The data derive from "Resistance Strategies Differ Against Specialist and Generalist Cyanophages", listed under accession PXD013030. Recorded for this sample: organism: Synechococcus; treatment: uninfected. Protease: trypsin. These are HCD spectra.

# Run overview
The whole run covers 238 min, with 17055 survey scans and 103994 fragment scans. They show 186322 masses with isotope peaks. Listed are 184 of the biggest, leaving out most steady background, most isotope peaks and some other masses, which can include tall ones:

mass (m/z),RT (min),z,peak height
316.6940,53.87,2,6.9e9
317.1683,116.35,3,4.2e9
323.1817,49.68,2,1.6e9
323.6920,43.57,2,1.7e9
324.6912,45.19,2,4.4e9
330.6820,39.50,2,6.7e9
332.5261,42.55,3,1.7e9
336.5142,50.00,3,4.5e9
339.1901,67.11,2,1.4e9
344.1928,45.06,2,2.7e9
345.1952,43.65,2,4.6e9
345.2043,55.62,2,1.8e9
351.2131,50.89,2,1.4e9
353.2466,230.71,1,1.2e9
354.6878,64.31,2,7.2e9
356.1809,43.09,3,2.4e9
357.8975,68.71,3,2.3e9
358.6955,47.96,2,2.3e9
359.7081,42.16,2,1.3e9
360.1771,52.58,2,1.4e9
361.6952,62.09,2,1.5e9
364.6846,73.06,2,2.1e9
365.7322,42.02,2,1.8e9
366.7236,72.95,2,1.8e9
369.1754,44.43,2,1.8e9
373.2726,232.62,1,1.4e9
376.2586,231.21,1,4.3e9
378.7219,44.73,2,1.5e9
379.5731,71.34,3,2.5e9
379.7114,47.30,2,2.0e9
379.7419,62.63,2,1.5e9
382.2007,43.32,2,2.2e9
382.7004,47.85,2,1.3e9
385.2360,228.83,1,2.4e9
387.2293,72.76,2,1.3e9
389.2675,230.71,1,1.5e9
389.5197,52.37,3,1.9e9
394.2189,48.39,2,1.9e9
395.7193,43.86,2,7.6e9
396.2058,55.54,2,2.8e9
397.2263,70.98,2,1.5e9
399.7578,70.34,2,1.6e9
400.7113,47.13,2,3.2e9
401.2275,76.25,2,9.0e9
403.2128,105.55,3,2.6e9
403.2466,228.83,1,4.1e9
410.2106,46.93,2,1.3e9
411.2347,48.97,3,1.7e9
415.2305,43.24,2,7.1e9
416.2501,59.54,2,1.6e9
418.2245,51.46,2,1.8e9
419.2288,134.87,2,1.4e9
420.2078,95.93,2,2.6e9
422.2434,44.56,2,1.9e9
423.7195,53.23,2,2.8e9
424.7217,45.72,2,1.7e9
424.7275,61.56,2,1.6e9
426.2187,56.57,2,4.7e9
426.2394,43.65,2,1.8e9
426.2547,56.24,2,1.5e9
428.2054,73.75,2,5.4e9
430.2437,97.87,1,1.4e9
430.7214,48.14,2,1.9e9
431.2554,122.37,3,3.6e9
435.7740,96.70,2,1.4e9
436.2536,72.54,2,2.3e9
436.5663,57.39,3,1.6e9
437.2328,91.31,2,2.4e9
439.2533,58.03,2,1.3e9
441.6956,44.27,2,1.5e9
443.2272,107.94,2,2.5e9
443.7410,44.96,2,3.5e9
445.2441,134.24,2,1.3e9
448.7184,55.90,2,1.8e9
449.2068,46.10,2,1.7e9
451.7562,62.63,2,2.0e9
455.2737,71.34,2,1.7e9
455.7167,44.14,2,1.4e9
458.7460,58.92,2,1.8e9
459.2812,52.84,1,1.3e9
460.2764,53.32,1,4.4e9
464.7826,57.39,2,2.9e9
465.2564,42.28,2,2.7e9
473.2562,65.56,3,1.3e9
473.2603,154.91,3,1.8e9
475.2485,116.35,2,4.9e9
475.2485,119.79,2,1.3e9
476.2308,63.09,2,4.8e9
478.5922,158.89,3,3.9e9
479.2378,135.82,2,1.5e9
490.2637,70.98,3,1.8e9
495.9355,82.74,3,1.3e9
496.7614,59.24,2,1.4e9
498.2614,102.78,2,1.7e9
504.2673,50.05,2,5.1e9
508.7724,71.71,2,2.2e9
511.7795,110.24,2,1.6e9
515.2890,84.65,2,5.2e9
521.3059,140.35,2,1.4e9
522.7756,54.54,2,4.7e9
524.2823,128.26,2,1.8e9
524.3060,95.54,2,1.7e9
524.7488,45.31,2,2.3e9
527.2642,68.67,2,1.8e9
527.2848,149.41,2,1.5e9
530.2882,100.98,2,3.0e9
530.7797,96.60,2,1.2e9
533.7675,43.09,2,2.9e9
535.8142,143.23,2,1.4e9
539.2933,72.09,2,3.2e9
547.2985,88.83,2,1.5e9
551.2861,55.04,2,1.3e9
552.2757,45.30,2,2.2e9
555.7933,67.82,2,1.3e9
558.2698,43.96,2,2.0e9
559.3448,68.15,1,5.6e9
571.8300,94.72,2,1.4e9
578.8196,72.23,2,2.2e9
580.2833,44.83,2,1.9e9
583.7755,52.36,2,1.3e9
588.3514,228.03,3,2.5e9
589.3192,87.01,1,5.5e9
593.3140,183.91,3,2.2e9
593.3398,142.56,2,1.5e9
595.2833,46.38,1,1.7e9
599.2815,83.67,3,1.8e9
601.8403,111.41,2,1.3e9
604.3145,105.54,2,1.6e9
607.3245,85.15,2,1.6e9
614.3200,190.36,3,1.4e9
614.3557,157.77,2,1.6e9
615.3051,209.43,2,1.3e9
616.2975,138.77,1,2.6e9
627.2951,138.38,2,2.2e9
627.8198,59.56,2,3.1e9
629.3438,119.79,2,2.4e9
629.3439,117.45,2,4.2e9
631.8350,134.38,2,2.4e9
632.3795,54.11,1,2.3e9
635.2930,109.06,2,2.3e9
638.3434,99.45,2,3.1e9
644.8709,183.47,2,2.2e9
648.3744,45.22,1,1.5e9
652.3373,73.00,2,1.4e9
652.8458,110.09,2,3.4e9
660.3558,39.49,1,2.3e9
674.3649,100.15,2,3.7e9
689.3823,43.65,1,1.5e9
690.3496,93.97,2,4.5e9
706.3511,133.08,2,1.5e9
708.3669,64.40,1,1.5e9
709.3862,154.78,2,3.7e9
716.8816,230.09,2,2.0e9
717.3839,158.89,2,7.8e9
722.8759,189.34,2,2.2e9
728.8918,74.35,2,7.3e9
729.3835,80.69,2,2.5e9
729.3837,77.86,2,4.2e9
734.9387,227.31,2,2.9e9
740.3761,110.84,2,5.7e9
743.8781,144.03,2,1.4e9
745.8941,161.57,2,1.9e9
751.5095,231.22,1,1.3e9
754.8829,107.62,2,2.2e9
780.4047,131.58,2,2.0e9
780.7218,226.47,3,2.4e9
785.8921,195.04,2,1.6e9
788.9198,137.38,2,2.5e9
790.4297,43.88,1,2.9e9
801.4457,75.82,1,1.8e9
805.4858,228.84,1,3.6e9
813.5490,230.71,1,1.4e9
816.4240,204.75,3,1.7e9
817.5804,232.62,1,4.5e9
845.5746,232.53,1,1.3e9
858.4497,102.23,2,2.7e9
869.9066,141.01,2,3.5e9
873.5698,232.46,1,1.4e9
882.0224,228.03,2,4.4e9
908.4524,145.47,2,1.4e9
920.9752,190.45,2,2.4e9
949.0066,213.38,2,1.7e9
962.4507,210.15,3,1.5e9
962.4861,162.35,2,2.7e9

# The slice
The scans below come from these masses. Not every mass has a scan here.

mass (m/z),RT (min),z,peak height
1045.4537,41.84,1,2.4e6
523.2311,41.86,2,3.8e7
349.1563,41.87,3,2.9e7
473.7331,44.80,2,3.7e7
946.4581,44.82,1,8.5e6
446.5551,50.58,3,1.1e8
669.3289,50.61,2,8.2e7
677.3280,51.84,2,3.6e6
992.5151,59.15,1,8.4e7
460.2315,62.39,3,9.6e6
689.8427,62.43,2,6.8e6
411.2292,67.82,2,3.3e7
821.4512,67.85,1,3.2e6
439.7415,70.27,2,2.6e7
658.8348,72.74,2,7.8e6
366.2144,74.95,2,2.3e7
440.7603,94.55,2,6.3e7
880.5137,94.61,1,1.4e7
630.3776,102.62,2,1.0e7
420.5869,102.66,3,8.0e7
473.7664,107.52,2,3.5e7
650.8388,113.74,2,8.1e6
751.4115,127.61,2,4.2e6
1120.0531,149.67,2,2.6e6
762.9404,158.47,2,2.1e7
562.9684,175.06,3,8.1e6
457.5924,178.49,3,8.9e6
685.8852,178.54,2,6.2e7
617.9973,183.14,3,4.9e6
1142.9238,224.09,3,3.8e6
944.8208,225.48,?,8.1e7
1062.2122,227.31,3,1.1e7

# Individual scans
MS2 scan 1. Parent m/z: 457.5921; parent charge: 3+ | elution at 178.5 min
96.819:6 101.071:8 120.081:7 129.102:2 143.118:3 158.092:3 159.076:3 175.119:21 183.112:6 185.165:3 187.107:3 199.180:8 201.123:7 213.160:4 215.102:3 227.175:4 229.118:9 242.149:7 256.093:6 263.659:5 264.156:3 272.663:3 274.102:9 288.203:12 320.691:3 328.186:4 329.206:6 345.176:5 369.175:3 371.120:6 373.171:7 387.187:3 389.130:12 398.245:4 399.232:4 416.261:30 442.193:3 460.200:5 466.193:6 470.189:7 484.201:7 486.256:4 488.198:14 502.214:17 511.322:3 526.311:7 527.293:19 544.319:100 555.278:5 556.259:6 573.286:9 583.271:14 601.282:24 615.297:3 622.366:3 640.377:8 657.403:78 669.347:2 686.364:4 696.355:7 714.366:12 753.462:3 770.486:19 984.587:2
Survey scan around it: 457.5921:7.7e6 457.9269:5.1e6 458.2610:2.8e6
Labelled peaks: immonium Q = 101.071, y1-NH3 = 158.092, internal GT = 159.076, y1 = 175.119, internal VL-CO = 185.165, internal DV-CO = 187.107, internal LL-CO = 199.180, a2 = 201.123, internal VL = 213.160, internal DV = 215.102, internal LL = 227.175, b2 = 229.118, internal LQ = 242.149, internal DGT-H2O = 256.093, y4^2 = 272.663, internal DGT = 274.102, y2 = 288.203, y5-NH3^2 = 320.691, internal DVL = 328.186, y5^2 = 329.206, b4-H2O = 369.175, internal GTDV = 373.171, b4 = 387.187, internal DGTD = 389.130, y3-NH3 = 399.232, y3 = 416.261, b5-H2O = 484.201, b5 = 502.214, y4-H2O = 526.311, y4-NH3 = 527.293, y4 = 544.319, a6 = 573.286, b6-H2O = 583.271, b6 = 601.282, y5-NH3 = 640.377, y5 = 657.403, b7-H2O = 696.355, b7 = 714.366, y6-NH3 = 753.462, y6 = 770.486, y8 = 984.587
Hits:
  LDGTDVLLQQLR, confident

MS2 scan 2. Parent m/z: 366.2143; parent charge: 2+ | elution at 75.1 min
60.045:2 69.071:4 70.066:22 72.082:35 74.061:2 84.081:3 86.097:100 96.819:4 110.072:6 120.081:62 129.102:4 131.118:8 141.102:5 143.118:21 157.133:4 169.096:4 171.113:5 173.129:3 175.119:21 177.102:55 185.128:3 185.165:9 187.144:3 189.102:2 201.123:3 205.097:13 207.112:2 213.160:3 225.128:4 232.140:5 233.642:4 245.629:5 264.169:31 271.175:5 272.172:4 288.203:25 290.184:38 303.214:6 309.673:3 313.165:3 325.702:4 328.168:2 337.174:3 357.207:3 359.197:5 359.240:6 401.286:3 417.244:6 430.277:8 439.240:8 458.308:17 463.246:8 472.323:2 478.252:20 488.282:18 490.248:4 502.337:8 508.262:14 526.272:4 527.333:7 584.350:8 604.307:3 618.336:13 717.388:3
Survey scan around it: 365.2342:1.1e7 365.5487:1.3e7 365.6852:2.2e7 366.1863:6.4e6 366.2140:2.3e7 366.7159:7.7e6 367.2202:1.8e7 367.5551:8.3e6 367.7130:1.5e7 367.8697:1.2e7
Labelled peaks: immonium P = 70.066, immonium L/I = 86.097, immonium F = 120.081, internal PA-CO = 141.102, internal AI-CO = 157.133, internal PA = 169.096, y1 = 175.119, a2 = 177.102, internal AI = 185.128, b2 = 205.097, y5^2 = 264.169, y2-NH3 = 271.175, y2 = 288.203, p-H2O^2 = 357.207, y3 = 359.240, y4 = 430.277, y5 = 527.333, y6 = 584.350
Hits:
  FGPAAIR, confident

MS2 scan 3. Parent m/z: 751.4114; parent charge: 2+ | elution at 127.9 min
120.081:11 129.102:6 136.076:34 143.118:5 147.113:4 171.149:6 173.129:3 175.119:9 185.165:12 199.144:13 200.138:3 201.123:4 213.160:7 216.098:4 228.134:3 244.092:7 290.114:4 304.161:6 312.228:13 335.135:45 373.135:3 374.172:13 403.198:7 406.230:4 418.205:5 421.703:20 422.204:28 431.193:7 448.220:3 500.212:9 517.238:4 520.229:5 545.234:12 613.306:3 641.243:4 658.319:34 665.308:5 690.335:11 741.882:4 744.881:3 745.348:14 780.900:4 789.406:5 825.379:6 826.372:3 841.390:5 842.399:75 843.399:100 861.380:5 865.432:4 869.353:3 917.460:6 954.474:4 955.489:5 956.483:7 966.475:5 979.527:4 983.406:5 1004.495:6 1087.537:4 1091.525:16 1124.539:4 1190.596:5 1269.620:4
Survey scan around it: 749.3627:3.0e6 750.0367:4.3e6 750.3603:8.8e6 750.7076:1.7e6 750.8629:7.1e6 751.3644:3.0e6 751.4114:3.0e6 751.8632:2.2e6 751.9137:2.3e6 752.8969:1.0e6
Labelled peaks: a2 = 171.149, y1 = 175.119, b2 = 199.144, internal SGA = 216.098, internal GAV = 228.134, b3 = 312.228, y4 = 520.229, y6 = 690.335, y7 = 789.406, y9 = 917.460, y10 = 1004.495, y11 = 1091.525, y12 = 1190.596
Hits:
  VVLVSSGAVGLGC(cam)QR, confident

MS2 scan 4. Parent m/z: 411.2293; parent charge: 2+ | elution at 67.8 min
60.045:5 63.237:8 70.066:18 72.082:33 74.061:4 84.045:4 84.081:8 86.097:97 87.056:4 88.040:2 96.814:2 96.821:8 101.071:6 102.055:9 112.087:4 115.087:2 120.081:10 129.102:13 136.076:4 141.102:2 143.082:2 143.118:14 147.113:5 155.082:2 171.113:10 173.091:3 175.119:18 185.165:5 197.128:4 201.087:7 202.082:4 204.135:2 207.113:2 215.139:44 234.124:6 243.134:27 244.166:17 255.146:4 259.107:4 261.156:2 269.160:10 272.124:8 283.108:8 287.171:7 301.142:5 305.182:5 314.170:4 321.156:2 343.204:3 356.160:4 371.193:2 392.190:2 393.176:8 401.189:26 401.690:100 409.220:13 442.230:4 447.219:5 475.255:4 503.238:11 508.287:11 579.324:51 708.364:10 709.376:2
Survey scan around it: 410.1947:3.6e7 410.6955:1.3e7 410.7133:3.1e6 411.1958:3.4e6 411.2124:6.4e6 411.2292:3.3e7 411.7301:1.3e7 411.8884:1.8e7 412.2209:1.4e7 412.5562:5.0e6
Labelled peaks: immonium V = 72.082, immonium E-H2O = 84.045, immonium L/I = 86.097, immonium E = 102.055, immonium R-NH3 = 112.087, immonium Y = 136.076, internal AV-CO = 143.118, internal AV = 171.113, internal EA-CO = 173.091, y1 = 175.119, internal EA = 201.087, a2 = 215.139, b2 = 243.134, b3 = 314.170, y2-NH3 = 321.156, internal EAVA = 371.193, y3-NH3 = 392.190, y3 = 409.220, y4 = 508.287, y5 = 579.324, y6 = 708.364
Hits:
  LEAVAYR, confident

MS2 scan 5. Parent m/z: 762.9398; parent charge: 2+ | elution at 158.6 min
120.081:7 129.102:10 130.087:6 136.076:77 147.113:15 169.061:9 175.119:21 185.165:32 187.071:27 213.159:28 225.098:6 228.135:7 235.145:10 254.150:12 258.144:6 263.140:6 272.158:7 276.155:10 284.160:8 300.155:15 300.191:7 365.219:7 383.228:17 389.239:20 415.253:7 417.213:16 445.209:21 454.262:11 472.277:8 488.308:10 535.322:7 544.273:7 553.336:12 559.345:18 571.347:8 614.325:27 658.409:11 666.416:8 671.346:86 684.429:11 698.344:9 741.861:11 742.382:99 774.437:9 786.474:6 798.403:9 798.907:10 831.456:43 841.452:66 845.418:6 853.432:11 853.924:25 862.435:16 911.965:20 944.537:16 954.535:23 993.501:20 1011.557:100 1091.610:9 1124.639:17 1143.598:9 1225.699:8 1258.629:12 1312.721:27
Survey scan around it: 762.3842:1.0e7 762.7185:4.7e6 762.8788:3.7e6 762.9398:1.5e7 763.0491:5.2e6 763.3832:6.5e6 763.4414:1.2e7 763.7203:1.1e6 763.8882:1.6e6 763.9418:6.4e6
Labelled peaks: y1 = 175.119, a2 = 185.165, b2 = 213.159, internal VAG = 228.135, internal TLG-H2O = 254.150, internal TLG = 272.158, b3 = 300.191, b4-H2O = 383.228, b6-H2O = 553.336, b6 = 571.347, y6 = 614.325, b7-H2O = 666.416, y7 = 671.346, b7 = 684.429, y8 = 742.382, y9 = 841.452, y10 = 954.535, y11 = 1011.557, y12 = 1124.639, y13 = 1225.699, y14 = 1312.721
Hits:
  LVSTLGLVAGPGGIDR, confident

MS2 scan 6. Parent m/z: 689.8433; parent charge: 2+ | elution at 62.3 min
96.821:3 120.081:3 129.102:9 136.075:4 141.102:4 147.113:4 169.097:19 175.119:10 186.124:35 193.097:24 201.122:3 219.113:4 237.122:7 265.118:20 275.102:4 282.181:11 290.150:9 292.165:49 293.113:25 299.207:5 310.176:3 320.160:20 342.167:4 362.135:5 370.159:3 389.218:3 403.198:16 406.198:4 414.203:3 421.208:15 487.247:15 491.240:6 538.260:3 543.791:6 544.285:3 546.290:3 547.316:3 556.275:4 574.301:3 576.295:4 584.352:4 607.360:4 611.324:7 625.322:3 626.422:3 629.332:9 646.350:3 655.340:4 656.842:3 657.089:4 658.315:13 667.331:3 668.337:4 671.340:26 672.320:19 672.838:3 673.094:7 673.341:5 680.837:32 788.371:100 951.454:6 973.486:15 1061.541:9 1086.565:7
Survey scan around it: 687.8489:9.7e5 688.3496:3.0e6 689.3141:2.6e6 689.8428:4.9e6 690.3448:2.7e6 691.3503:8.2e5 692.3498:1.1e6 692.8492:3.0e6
Labelled peaks: immonium Y = 136.075, internal PA-CO = 141.102, internal PA = 169.097, y1 = 175.119, a2 = 265.118, b2-H2O = 275.102, b2 = 293.113, internal IK(cam) = 299.207, b3 = 406.198, y8^2 = 487.247, y4 = 491.240, y9^2 = 543.791, y10^2 = 625.322, b5-NH3 = 671.340, p-H2O^2 = 680.837, y7 = 788.371, y8 = 973.486, y9 = 1086.565
Hits:
  EYIK(cam)PAEQGMR, probable

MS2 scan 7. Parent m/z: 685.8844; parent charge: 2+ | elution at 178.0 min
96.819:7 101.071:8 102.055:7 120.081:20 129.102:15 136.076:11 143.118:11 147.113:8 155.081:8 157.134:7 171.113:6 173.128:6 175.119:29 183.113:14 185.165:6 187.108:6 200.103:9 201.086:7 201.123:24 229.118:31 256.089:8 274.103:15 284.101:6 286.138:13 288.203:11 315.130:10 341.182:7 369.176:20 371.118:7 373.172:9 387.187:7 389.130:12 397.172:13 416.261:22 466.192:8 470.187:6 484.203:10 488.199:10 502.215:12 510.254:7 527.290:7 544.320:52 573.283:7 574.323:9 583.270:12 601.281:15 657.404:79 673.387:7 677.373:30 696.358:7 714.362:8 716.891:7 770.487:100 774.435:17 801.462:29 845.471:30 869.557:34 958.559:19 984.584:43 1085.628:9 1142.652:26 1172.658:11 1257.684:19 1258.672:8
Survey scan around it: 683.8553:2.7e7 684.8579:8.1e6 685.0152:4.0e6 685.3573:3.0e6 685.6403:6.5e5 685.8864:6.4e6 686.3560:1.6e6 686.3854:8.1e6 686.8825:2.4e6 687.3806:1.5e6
Same neutral mass as scan 1, at another charge. Shared peaks include that scan's b7, y1, y2, y3, y4, y5, y6 and y8.
Labelled peaks: immonium Q = 101.071, y1 = 175.119, a2 = 201.123, b2 = 229.118, internal DGT = 274.103, b3 = 286.138, y2 = 288.203, b4-H2O = 369.176, internal GTDV = 373.172, b4 = 387.187, internal DGTD = 389.130, y3 = 416.261, b5-H2O = 484.203, b5 = 502.215, y4-NH3 = 527.290, y4 = 544.320, a6 = 573.283, b6-H2O = 583.270, b6 = 601.281, y5 = 657.404, p-NH3^2 = 677.373, b7-H2O = 696.358, b7 = 714.362, y6 = 770.487, y7 = 869.557, y8 = 984.584, y9 = 1085.628, y10 = 1142.652, y11 = 1257.684
Hits:
  LDGTDVLLQQLR, confident
Likely co-fragmented peptide: QADVLATVADQLK/2 at m/z 686.38, with y1 = 147.113, b2 = 200.103, b3 = 315.130, y5 = 574.323, y6 = 673.387, y7 = 774.435, y8 = 845.471, y9 = 958.559, y11 = 1172.658

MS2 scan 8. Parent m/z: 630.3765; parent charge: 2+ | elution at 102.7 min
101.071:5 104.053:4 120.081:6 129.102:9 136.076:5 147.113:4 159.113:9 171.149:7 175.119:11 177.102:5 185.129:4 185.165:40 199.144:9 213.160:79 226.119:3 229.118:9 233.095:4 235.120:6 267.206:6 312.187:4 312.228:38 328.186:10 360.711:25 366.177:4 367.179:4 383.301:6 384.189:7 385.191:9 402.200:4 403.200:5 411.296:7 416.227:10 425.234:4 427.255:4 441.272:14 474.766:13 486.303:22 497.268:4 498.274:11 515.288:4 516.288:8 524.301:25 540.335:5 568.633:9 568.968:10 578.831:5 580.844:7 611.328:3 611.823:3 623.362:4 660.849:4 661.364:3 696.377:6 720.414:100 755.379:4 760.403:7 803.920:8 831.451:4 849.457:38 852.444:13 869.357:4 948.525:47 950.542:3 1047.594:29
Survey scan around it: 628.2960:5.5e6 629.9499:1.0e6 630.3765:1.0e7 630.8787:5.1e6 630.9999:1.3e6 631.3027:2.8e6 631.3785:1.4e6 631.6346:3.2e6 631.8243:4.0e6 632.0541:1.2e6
Labelled peaks: internal VV-CO = 171.149, y1 = 175.119, a2 = 185.165, internal VV = 199.144, b2 = 213.160, internal VE = 229.118, internal PH = 235.120, y5^2 = 312.187, b3 = 312.228, internal VVE = 328.186, y6^2 = 360.711, a4 = 383.301, b4 = 411.296, y7-H2O^2 = 416.227, y7^2 = 425.234, internal LVVE = 441.272, y8^2 = 474.766, y4 = 486.303, y9^2 = 524.301, b5 = 540.335, y10^2 = 580.844, y5 = 623.362, y6 = 720.414, y7-H2O = 831.451, y7 = 849.457, y8 = 948.525, y9 = 1047.594
Hits:
  VLVVEPHPTLR, confident

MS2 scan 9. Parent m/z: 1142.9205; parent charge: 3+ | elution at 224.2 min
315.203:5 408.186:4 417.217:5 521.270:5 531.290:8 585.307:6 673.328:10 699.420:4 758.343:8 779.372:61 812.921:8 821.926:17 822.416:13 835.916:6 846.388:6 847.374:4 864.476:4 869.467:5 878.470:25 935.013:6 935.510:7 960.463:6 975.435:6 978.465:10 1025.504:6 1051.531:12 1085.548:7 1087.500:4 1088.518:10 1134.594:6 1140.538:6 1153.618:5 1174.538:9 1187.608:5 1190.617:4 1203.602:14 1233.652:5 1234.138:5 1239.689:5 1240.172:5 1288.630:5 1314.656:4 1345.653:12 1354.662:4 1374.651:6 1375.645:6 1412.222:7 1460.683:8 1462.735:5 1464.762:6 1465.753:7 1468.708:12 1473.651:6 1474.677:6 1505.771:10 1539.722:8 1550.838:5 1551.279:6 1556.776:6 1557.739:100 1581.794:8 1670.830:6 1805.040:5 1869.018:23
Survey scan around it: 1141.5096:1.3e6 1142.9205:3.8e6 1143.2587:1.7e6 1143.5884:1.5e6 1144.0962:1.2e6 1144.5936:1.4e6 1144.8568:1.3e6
Labelled peaks: b4 = 417.217, y5 = 531.290, b6-H2O = 585.307, y13^2 = 673.328, y7-NH3 = 758.343, y15^2 = 779.372, b15-H2O^2 = 812.921, b15^2 = 821.926, y16^2 = 835.916, y8 = 846.388, b8 = 847.374, b16-H2O^2 = 869.467, b16^2 = 878.470, b17^2 = 935.013, b17^2 iso1 = 935.510, b9 = 960.463, y9 = 975.435, y10 = 1088.518, y11 = 1187.608, b11 = 1203.602, y23^2 = 1233.652, y12 = 1288.630, y13 = 1345.653, y26^2 = 1412.222, y14 = 1460.683, y15-H2O = 1539.722, y15 = 1557.739, b30-H2O^2 = 1581.794, y16 = 1670.830, b17 = 1869.018
Hits:
  VGLM(ox)SVEDISRPLTQLLPN(deam)GTVLEAEDTSPAR selected as M+1, probable

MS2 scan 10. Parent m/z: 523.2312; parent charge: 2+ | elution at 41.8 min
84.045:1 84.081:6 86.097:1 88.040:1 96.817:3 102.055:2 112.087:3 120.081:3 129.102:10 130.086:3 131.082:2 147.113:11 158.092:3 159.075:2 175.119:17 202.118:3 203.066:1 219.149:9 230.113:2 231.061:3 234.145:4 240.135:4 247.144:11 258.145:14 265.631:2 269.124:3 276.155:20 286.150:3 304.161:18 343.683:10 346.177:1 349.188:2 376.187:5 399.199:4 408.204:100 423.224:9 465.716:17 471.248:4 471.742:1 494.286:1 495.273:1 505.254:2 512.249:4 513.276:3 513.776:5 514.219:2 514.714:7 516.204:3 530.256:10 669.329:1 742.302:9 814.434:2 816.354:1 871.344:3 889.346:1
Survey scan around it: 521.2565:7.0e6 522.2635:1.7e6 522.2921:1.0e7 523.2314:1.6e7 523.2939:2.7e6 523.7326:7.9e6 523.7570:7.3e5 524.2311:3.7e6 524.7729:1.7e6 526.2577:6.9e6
Labelled peaks: immonium E-H2O = 84.045, a1 = 88.040, immonium E = 102.055, immonium R-NH3 = 112.087, y1-NH3 = 158.092, y1 = 175.119, a2 = 203.066, b2 = 231.061, y4^2 = 265.631, y2-H2O = 286.150, y2 = 304.161, y5^2 = 343.683, y6-H2O^2 = 399.199, y6^2 = 408.204, y7^2 = 465.716, y4-H2O = 512.249, p-NH3^2 = 514.714, b4 = 516.204, y4 = 530.256, y5-NH3 = 669.329, b6 = 742.302, b7 = 871.344
Hits:
  DDERPEER, confident

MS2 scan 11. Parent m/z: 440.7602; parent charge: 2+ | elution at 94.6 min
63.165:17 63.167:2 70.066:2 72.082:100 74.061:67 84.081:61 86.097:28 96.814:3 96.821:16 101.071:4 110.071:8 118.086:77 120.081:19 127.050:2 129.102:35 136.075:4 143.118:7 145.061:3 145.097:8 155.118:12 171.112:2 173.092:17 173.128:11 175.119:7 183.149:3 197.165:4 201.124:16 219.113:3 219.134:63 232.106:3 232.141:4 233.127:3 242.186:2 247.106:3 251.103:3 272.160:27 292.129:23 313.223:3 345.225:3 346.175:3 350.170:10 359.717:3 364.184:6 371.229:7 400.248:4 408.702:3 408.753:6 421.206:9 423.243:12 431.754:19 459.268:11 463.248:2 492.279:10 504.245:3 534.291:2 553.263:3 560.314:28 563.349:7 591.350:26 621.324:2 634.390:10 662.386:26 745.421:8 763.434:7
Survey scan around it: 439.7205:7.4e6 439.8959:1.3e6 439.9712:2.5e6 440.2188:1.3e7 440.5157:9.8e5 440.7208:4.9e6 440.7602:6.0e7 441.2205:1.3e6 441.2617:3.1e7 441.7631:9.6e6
Labelled peaks: immonium V = 72.082, immonium T = 74.061, immonium K-NH3 = 84.081, immonium L/I = 86.097, y1 = 118.086, immonium Y = 136.075, internal VA-CO = 143.118, internal AT-CO = 145.097, internal VA = 171.112, internal AT = 173.092, y2-H2O = 201.124, y2 = 219.134, b2 = 242.186, internal SY = 251.103, y3-H2O = 272.160, internal LSY-H2O = 346.175, internal SYV = 350.170, internal LSY = 364.184, y4-H2O = 371.229, internal SYVA = 421.206, p-H2O^2 = 431.754, b4 = 492.279, y5-H2O = 534.291, b5 = 591.350, y6-H2O = 621.324, a6 = 634.390, b6 = 662.386, b7-H2O = 745.421, b7 = 763.434
Hits:
  KLSYVATV, confident

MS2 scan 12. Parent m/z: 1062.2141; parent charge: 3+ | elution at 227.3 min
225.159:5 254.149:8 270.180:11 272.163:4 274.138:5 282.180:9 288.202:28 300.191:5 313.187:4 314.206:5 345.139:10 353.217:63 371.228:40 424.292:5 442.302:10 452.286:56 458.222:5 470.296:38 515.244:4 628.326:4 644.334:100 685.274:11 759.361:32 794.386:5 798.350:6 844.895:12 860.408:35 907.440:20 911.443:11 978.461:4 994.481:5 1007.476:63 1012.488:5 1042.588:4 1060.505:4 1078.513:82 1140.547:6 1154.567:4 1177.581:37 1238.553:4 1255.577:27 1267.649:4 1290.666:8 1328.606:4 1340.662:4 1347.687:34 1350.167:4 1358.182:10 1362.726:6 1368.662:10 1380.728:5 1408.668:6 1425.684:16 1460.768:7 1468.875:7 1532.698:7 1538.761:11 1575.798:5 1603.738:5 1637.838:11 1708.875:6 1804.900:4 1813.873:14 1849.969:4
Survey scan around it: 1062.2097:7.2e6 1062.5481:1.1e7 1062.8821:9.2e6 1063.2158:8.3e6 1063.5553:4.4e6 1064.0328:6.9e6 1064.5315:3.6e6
Labelled peaks: internal VPG = 254.149, b3 = 270.180, internal VTV-H2O = 282.180, y2 = 288.202, internal VTV = 300.191, internal TQD = 345.139, b4-H2O = 353.217, b4 = 371.228, a5 = 442.302, b5-H2O = 452.286, internal LTQD = 458.222, b5 = 470.296, y6 = 644.334, y7 = 759.361, y8 = 860.408, y9 = 1007.476, y10-H2O = 1060.505, y10 = 1078.513, b12 = 1154.567, y11 = 1177.581, b13 = 1267.649, y12 = 1290.666, y13 = 1347.687, y26^2 = 1358.182, b14-H2O = 1362.726, b14 = 1380.728, y14 = 1460.768, y15 = 1575.798, y17 = 1804.900
Hits:
  VAVTVPGDNSVDLLTQDIGLVAFTDPSGDLR, confident

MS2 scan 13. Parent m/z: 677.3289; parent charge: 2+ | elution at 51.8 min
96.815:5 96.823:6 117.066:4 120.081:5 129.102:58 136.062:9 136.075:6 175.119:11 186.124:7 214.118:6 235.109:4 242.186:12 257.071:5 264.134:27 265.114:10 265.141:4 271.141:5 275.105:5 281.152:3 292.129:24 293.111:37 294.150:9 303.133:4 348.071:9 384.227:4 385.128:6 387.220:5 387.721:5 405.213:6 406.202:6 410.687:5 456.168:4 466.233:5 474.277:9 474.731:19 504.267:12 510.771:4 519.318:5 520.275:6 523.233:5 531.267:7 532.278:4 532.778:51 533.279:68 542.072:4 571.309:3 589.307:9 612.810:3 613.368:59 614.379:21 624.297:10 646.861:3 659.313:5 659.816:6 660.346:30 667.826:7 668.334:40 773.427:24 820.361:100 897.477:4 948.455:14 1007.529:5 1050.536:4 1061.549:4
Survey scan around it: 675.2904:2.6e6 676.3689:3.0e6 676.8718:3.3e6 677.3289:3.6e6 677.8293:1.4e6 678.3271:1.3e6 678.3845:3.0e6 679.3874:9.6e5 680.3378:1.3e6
Compared with scan 6, the neutral mass is about 25.03 Da lighter. Shared peaks include scan 6's b2, b3 and y1. Moved by the same mass, divided by the ion's charge: that scan's y8 to 948.455, y8^2 to 474.731, y9 to 1061.549, y9^2 to 531.267, y10^2 to 612.810.
Labelled peaks: immonium Y = 136.075, y1 = 175.119, a2 = 265.114, b2-H2O = 275.105, b2 = 293.111, b3 = 406.202, y7^2 = 410.687, y8^2 = 474.731, y4 = 523.233, y9^2 = 531.267, y10^2 = 612.810, p-H2O^2 = 668.334, y7 = 820.361, y8 = 948.455, y9 = 1061.549
Hits:
  EYIKPAEQGM(diox)R, probable

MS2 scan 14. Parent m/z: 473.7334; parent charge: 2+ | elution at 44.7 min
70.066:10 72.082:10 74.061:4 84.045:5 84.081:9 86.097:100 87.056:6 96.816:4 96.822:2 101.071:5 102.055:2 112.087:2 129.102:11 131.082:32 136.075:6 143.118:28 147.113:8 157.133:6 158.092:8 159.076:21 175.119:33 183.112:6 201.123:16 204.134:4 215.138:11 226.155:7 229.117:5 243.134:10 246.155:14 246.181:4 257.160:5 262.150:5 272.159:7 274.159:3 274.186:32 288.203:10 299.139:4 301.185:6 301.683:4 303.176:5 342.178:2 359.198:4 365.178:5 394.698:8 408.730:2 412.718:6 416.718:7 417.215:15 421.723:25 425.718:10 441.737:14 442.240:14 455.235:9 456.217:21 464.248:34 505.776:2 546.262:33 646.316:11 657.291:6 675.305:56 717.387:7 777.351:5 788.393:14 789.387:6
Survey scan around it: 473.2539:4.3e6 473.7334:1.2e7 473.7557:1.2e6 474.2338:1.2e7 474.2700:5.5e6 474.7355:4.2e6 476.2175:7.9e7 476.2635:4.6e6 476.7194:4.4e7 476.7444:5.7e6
Labelled peaks: immonium E-H2O = 84.045, immonium L/I = 86.097, immonium N = 87.056, immonium E = 102.055, immonium R-NH3 = 112.087, a2 = 131.082, y1-NH3 = 158.092, b2 = 159.076, y1 = 175.119, internal IE-CO = 215.138, internal IE = 243.134, y2 = 246.155, b3 = 272.159, y3 = 303.176, y7^2 = 394.698, y4 = 417.215, y5 = 546.262, y6-H2O = 657.291, y6 = 675.305, y7 = 788.393
Hits:
  SAIEENGAR, confident

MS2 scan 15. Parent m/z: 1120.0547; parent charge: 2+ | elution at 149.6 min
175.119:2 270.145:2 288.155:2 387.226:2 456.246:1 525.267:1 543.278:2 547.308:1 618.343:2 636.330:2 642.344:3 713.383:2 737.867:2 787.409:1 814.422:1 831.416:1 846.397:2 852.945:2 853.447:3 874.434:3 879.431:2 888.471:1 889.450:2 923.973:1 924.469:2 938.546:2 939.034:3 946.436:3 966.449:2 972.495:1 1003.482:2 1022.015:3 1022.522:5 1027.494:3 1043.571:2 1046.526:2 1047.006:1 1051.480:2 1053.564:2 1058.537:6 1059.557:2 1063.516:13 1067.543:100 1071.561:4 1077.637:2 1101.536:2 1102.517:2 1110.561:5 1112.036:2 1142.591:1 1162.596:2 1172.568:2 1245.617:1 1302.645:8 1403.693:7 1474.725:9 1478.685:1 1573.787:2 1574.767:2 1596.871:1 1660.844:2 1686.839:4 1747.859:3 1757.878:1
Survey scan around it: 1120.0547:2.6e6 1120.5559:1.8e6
Labelled peaks: y5 = 547.308, y6 = 618.343, y13-NH3^2 = 642.344, b17^2 = 846.397, y9 = 888.471, b19^2 = 946.436, b10 = 1051.480, p-H2O^2 = 1110.561, b14 = 1478.685
Hits:
  GGHQGSNYHLEAVQAAAAELSK selected as M+1, possible

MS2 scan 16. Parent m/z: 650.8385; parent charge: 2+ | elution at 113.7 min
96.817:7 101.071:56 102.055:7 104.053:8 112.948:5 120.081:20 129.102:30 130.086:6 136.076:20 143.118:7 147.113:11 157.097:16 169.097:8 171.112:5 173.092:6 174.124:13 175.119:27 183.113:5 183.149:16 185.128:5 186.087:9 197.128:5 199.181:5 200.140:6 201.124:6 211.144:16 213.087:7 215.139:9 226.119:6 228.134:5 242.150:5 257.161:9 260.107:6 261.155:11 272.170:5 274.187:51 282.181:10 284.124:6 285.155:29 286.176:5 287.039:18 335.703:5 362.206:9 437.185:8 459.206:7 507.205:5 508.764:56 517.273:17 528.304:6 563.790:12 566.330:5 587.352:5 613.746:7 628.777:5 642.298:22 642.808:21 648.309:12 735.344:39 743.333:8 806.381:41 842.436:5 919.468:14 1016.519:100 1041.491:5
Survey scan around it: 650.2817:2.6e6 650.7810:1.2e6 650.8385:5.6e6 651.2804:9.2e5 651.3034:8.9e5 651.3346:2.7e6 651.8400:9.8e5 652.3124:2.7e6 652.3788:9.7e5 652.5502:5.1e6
Labelled peaks: immonium Q = 101.071, immonium M = 104.053, a2 = 129.102, b2 = 157.097, y1 = 175.119, internal PL-CO = 183.149, internal LA = 185.128, internal GQ = 186.087, internal PL = 211.144, internal QP = 226.119, a3 = 257.161, internal MGA = 260.107, y2 = 274.187, internal PLA = 282.181, b3 = 285.155, y10^2 = 508.764, y5 = 517.273, y11-H2O^2 = 563.790, b6 = 566.330, y6 = 648.309, y7 = 735.344, y8 = 806.381, y9 = 919.468, y10 = 1016.519
Hits:
  VGQPLASMGADVR, confident

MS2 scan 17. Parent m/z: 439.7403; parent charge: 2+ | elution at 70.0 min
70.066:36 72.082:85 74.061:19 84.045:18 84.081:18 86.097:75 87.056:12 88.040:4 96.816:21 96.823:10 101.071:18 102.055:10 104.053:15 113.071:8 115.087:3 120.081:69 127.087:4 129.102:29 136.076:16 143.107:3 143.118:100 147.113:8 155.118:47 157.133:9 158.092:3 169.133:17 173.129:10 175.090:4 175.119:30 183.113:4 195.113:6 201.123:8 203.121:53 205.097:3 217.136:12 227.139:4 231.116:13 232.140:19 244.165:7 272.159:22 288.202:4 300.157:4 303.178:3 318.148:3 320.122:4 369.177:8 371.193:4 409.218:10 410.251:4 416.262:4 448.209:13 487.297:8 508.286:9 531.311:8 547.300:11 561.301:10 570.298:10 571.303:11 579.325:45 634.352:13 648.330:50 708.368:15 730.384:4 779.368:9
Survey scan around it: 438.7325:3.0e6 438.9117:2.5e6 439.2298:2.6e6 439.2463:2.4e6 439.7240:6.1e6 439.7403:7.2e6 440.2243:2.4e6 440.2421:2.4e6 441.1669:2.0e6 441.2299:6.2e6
Relative to scan 4, this peptide measures about 57.02 Da heavier. Shared peaks include that scan's y1, y3, y4, y5 and y6. Moved by the same mass: scan 4's b2 to 300.157, b3 to 371.193.
Labelled peaks: immonium V = 72.082, immonium E-H2O = 84.045, immonium L/I = 86.097, immonium E = 102.055, immonium Y = 136.076, a1 = 143.118, y1-NH3 = 158.092, y1 = 175.119, a2 = 272.159, b2 = 300.157, b3 = 371.193, y3 = 409.218, y4 = 508.286, y5 = 579.325, y6 = 708.368
Hits:
  (cam)-LEAVAYR, possible

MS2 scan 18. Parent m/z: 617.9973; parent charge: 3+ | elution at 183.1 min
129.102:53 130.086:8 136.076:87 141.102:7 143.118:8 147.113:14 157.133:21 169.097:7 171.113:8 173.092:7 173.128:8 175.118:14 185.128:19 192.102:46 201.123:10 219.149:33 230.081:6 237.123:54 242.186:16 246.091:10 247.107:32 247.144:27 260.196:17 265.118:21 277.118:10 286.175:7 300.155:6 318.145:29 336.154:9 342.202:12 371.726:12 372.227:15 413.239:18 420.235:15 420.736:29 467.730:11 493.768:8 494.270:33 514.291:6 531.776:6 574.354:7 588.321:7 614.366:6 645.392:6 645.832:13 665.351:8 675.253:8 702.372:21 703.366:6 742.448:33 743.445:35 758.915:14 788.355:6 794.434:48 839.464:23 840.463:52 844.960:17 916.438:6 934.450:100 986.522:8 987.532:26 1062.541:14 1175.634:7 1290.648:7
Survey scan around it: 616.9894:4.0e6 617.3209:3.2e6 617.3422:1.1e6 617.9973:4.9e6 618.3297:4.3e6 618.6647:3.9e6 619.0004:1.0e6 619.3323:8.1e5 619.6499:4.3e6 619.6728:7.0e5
Labelled peaks: y1-H2O = 129.102, y1-NH3 = 130.086, immonium Y = 136.076, y1 = 147.113, internal AL-CO = 157.133, internal TA = 173.092, internal AL = 185.128, a2 = 237.123, y2-H2O = 242.186, b2-H2O = 247.107, y2 = 260.196, b2 = 265.118, internal EF = 277.118, internal TAL = 286.175, b3-H2O = 318.145, b3 = 336.154, internal LLD = 342.202, internal ALLD = 413.239, y8^2 = 467.730, y9^2 = 531.776, y10^2 = 588.321, y11^2 = 645.832, y5 = 665.351, y12^2 = 702.372, y13^2 = 758.915, y14^2 = 794.434, y15^2 = 844.960, y8-H2O = 916.438, y8 = 934.450, y9 = 1062.541, y10 = 1175.634, y11 = 1290.648
Hits:
  YTALLDLKPGDEFEIK, confident

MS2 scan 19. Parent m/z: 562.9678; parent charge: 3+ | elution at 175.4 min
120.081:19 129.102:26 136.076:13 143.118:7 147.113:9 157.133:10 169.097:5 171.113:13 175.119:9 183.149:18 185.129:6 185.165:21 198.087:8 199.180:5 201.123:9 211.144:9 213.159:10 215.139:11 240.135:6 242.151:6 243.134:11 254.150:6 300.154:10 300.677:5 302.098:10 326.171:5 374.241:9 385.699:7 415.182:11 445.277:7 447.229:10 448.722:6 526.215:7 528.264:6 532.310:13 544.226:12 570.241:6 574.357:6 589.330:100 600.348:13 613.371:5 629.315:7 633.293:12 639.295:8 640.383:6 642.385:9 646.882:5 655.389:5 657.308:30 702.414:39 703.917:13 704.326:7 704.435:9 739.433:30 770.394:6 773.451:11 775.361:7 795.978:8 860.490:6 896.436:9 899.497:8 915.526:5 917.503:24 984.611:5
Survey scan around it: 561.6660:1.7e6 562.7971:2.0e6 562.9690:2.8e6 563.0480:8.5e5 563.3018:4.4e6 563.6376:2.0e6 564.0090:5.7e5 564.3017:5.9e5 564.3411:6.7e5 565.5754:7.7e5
Labelled peaks: y1-H2O = 129.102, internal IG-CO = 143.118, y1 = 147.113, internal AL-CO = 157.133, internal IG = 171.113, internal AL = 185.129, a2 = 215.139, internal ALG = 242.151, b2 = 243.134, internal GEL = 300.154, internal EDG = 302.098, y4 = 374.241, b4 = 415.182, y5 = 445.277, b5-H2O = 526.215, y6 = 532.310, b5 = 544.226, y7 = 589.330, a6 = 629.315, b6-H2O = 639.295, b6 = 657.308, y8 = 702.414, b7 = 770.394, y9 = 773.451, y10 = 860.490, b9-H2O = 896.436, y11-H2O = 899.497, y11 = 917.503
Hits:
  IEDGELIGSALGSAGGLK, confident

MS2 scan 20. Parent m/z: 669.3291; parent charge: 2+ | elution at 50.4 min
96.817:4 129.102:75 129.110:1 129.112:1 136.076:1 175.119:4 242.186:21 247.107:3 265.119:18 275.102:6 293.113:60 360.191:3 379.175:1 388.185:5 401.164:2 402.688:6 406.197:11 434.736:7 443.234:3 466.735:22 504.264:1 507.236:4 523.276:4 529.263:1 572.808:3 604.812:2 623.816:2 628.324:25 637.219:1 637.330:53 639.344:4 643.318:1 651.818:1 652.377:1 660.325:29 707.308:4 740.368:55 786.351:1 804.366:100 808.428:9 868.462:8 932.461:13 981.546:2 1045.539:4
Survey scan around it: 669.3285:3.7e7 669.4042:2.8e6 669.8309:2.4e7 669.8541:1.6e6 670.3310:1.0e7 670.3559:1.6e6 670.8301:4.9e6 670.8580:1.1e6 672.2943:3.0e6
Relative to scan 6, this peptide measures about 41.03 Da lighter. Shared peaks include that scan's b2, b3 and y1. Moved by the same mass, divided by the ion's charge: that scan's y8 to 932.461, y8^2 to 466.735, y9 to 1045.539, y9^2 to 523.276, y10^2 to 604.812.
Labelled peaks: immonium R = 129.112, immonium Y = 136.076, y1 = 175.119, internal IK = 242.186, a2 = 265.119, b2-H2O = 275.102, b2 = 293.113, y3 = 379.175, b3-H2O = 388.185, y7^2 = 402.688, b3 = 406.197, y8-CH4SO^2 = 434.736, y4-CH4SO = 443.234, y8^2 = 466.735, y4 = 507.236, y9^2 = 523.276, y10-CH4SO^2 = 572.808, y10^2 = 604.812, p-CH4SO^2 = 637.330, y6-CH4SO = 643.318, p-H2O^2 = 660.325, y6 = 707.308, y7-CH4SO = 740.368, y7-H2O = 786.351, y7 = 804.366, y8-CH4SO = 868.462, y8 = 932.461, y9-CH4SO = 981.546, y9 = 1045.539
Hits:
  EYIKPAEQGM(ox)R, confident

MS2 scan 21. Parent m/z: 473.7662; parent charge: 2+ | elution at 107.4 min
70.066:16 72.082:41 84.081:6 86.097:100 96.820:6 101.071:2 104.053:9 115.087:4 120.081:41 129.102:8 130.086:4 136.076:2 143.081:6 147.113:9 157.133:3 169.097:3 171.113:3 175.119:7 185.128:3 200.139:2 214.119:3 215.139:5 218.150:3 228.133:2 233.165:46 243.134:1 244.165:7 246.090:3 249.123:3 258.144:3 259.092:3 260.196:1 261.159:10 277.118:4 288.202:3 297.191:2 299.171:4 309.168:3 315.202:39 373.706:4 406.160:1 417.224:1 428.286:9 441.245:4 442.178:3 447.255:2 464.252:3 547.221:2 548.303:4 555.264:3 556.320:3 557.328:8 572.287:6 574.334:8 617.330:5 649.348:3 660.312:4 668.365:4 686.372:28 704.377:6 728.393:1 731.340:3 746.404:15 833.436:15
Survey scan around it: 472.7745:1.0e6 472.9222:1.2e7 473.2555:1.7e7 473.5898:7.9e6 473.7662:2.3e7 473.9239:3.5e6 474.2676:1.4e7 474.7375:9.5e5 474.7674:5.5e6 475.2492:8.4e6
Labelled peaks: immonium P = 70.066, immonium K-NH3 = 84.081, immonium L/I = 86.097, immonium F = 120.081, y1-H2O = 129.102, y1-NH3 = 130.086, y1 = 147.113, internal PA = 169.097, y2-H2O = 200.139, internal EL-CO = 215.139, y2 = 218.150, a2 = 233.165, internal EL = 243.134, internal FE-CO = 249.123, internal EE = 259.092, b2 = 261.159, internal FE = 277.118, y3-H2O = 297.191, y3 = 315.202, internal FEE = 406.160, y7^2 = 417.224, y4 = 428.286, y5 = 557.328, y6-H2O = 668.365, y6 = 686.372, y7 = 833.436
Hits:
  LFEELPAK, confident
Likely co-fragmented peptide: AAALNMVPTTTGAAK/3 at m/z 472.92, with b2 = 143.081, b3 = 214.119, b5 = 441.245, y5 = 447.255, y6 = 548.303, b6 = 572.287, y7 = 649.348, y8 = 746.404

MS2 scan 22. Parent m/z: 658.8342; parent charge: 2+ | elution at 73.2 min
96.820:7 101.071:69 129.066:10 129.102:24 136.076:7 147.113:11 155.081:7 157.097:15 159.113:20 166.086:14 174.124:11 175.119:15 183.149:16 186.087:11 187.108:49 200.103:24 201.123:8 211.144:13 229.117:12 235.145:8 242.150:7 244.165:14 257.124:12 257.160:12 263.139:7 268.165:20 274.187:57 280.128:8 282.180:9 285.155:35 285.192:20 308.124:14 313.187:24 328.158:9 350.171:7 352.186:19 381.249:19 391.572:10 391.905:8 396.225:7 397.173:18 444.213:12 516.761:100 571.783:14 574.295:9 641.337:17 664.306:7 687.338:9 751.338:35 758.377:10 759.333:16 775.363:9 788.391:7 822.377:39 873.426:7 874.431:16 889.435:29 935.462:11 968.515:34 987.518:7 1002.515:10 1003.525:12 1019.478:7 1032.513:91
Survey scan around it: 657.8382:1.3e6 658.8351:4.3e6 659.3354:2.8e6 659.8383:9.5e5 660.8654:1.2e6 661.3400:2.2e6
Relative to scan 16, the neutral mass is about 15.99 Da heavier. The peaks in common include that scan's b2, b3, y1 and y2. Shifted by that mass: that scan's y6 to 664.306, y7 to 751.338, y8 to 822.377, y9 to 935.462, y10 to 1032.513.
Labelled peaks: immonium Q = 101.071, a2 = 129.102, b2 = 157.097, y1 = 175.119, a3 = 257.160, y2 = 274.187, internal PLA = 282.180, b3 = 285.155, internal GQPL = 396.225, y10^2 = 516.761, y11-H2O^2 = 571.783, y6 = 664.306, y7-CH4SO = 687.338, y7 = 751.338, y8-CH4SO = 758.377, y8 = 822.377, y9 = 935.462, y10-CH4SO = 968.515, y10 = 1032.513
Hits:
  VGQPLASM(ox)GADVR, confident

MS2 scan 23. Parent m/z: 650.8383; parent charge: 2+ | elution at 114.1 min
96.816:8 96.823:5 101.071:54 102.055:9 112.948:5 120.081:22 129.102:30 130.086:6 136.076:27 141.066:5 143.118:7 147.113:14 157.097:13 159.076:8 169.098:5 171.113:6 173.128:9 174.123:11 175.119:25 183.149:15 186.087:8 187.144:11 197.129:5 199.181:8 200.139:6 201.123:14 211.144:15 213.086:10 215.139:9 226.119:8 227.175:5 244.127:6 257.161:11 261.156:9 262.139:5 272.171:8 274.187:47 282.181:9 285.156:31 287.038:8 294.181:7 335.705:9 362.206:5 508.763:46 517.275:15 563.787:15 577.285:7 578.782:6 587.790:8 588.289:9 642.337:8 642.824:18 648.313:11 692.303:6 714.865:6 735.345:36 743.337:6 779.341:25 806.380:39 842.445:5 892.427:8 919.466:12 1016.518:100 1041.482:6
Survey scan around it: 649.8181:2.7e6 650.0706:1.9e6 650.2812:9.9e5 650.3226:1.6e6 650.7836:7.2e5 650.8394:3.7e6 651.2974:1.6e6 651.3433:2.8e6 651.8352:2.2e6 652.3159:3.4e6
Same precursor as scan 16 and at about the same time. Recurring here: scan 16's y2, y5, y6, y7, y8, y9, y10 and y10^2.
Labelled peaks: immonium Q = 101.071, a2 = 129.102, internal AS-H2O = 141.066, b2 = 157.097, internal AS = 159.076, y1 = 175.119, internal PL-CO = 183.149, internal GQ = 186.087, internal PL = 211.144, internal QP = 226.119, a3 = 257.161, y2 = 274.187, internal PLA = 282.181, b3 = 285.156, y10^2 = 508.763, y5 = 517.275, y11-H2O^2 = 563.787, y6 = 648.313, y7 = 735.345, y8 = 806.380, y9 = 919.466, y10 = 1016.518
Hits:
  VGQPLASMGADVR, confident

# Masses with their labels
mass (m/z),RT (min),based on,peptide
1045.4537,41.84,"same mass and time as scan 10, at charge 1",DDERPEER
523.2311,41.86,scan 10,DDERPEER
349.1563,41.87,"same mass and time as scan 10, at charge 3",DDERPEER
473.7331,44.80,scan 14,SAIEENGAR
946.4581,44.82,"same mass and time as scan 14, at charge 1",SAIEENGAR
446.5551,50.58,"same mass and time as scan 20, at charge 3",EYIKPAEQGM(ox)R
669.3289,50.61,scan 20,EYIKPAEQGM(ox)R
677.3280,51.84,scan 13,EYIKPAEQGM(diox)R
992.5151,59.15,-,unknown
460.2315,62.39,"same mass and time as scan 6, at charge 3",EYIK(cam)PAEQGMR
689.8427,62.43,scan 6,EYIK(cam)PAEQGMR
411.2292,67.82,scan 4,LEAVAYR
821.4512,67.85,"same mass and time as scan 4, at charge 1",LEAVAYR
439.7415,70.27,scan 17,(cam)-LEAVAYR (uncertain)
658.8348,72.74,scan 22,VGQPLASM(ox)GADVR
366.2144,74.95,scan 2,FGPAAIR
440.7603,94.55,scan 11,KLSYVATV
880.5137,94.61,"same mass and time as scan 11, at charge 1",KLSYVATV
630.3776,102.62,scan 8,VLVVEPHPTLR
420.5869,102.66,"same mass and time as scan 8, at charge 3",VLVVEPHPTLR
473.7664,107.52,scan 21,LFEELPAK
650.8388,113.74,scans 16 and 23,VGQPLASMGADVR
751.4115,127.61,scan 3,VVLVSSGAVGLGC(cam)QR
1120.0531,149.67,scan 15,GGHQGSNYHLEAVQAAAAELSK selected as M+1 (uncertain)
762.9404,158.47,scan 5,LVSTLGLVAGPGGIDR
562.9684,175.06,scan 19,IEDGELIGSALGSAGGLK
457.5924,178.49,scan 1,LDGTDVLLQQLR
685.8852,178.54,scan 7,LDGTDVLLQQLR
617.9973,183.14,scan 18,YTALLDLKPGDEFEIK
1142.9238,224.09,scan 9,VGLM(ox)SVEDISRPLTQLLPN(deam)GTVLEAEDTSPAR selected as M+1
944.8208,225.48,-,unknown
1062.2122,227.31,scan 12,VAVTVPGDNSVDLLTQDIGLVAFTDPSGDLR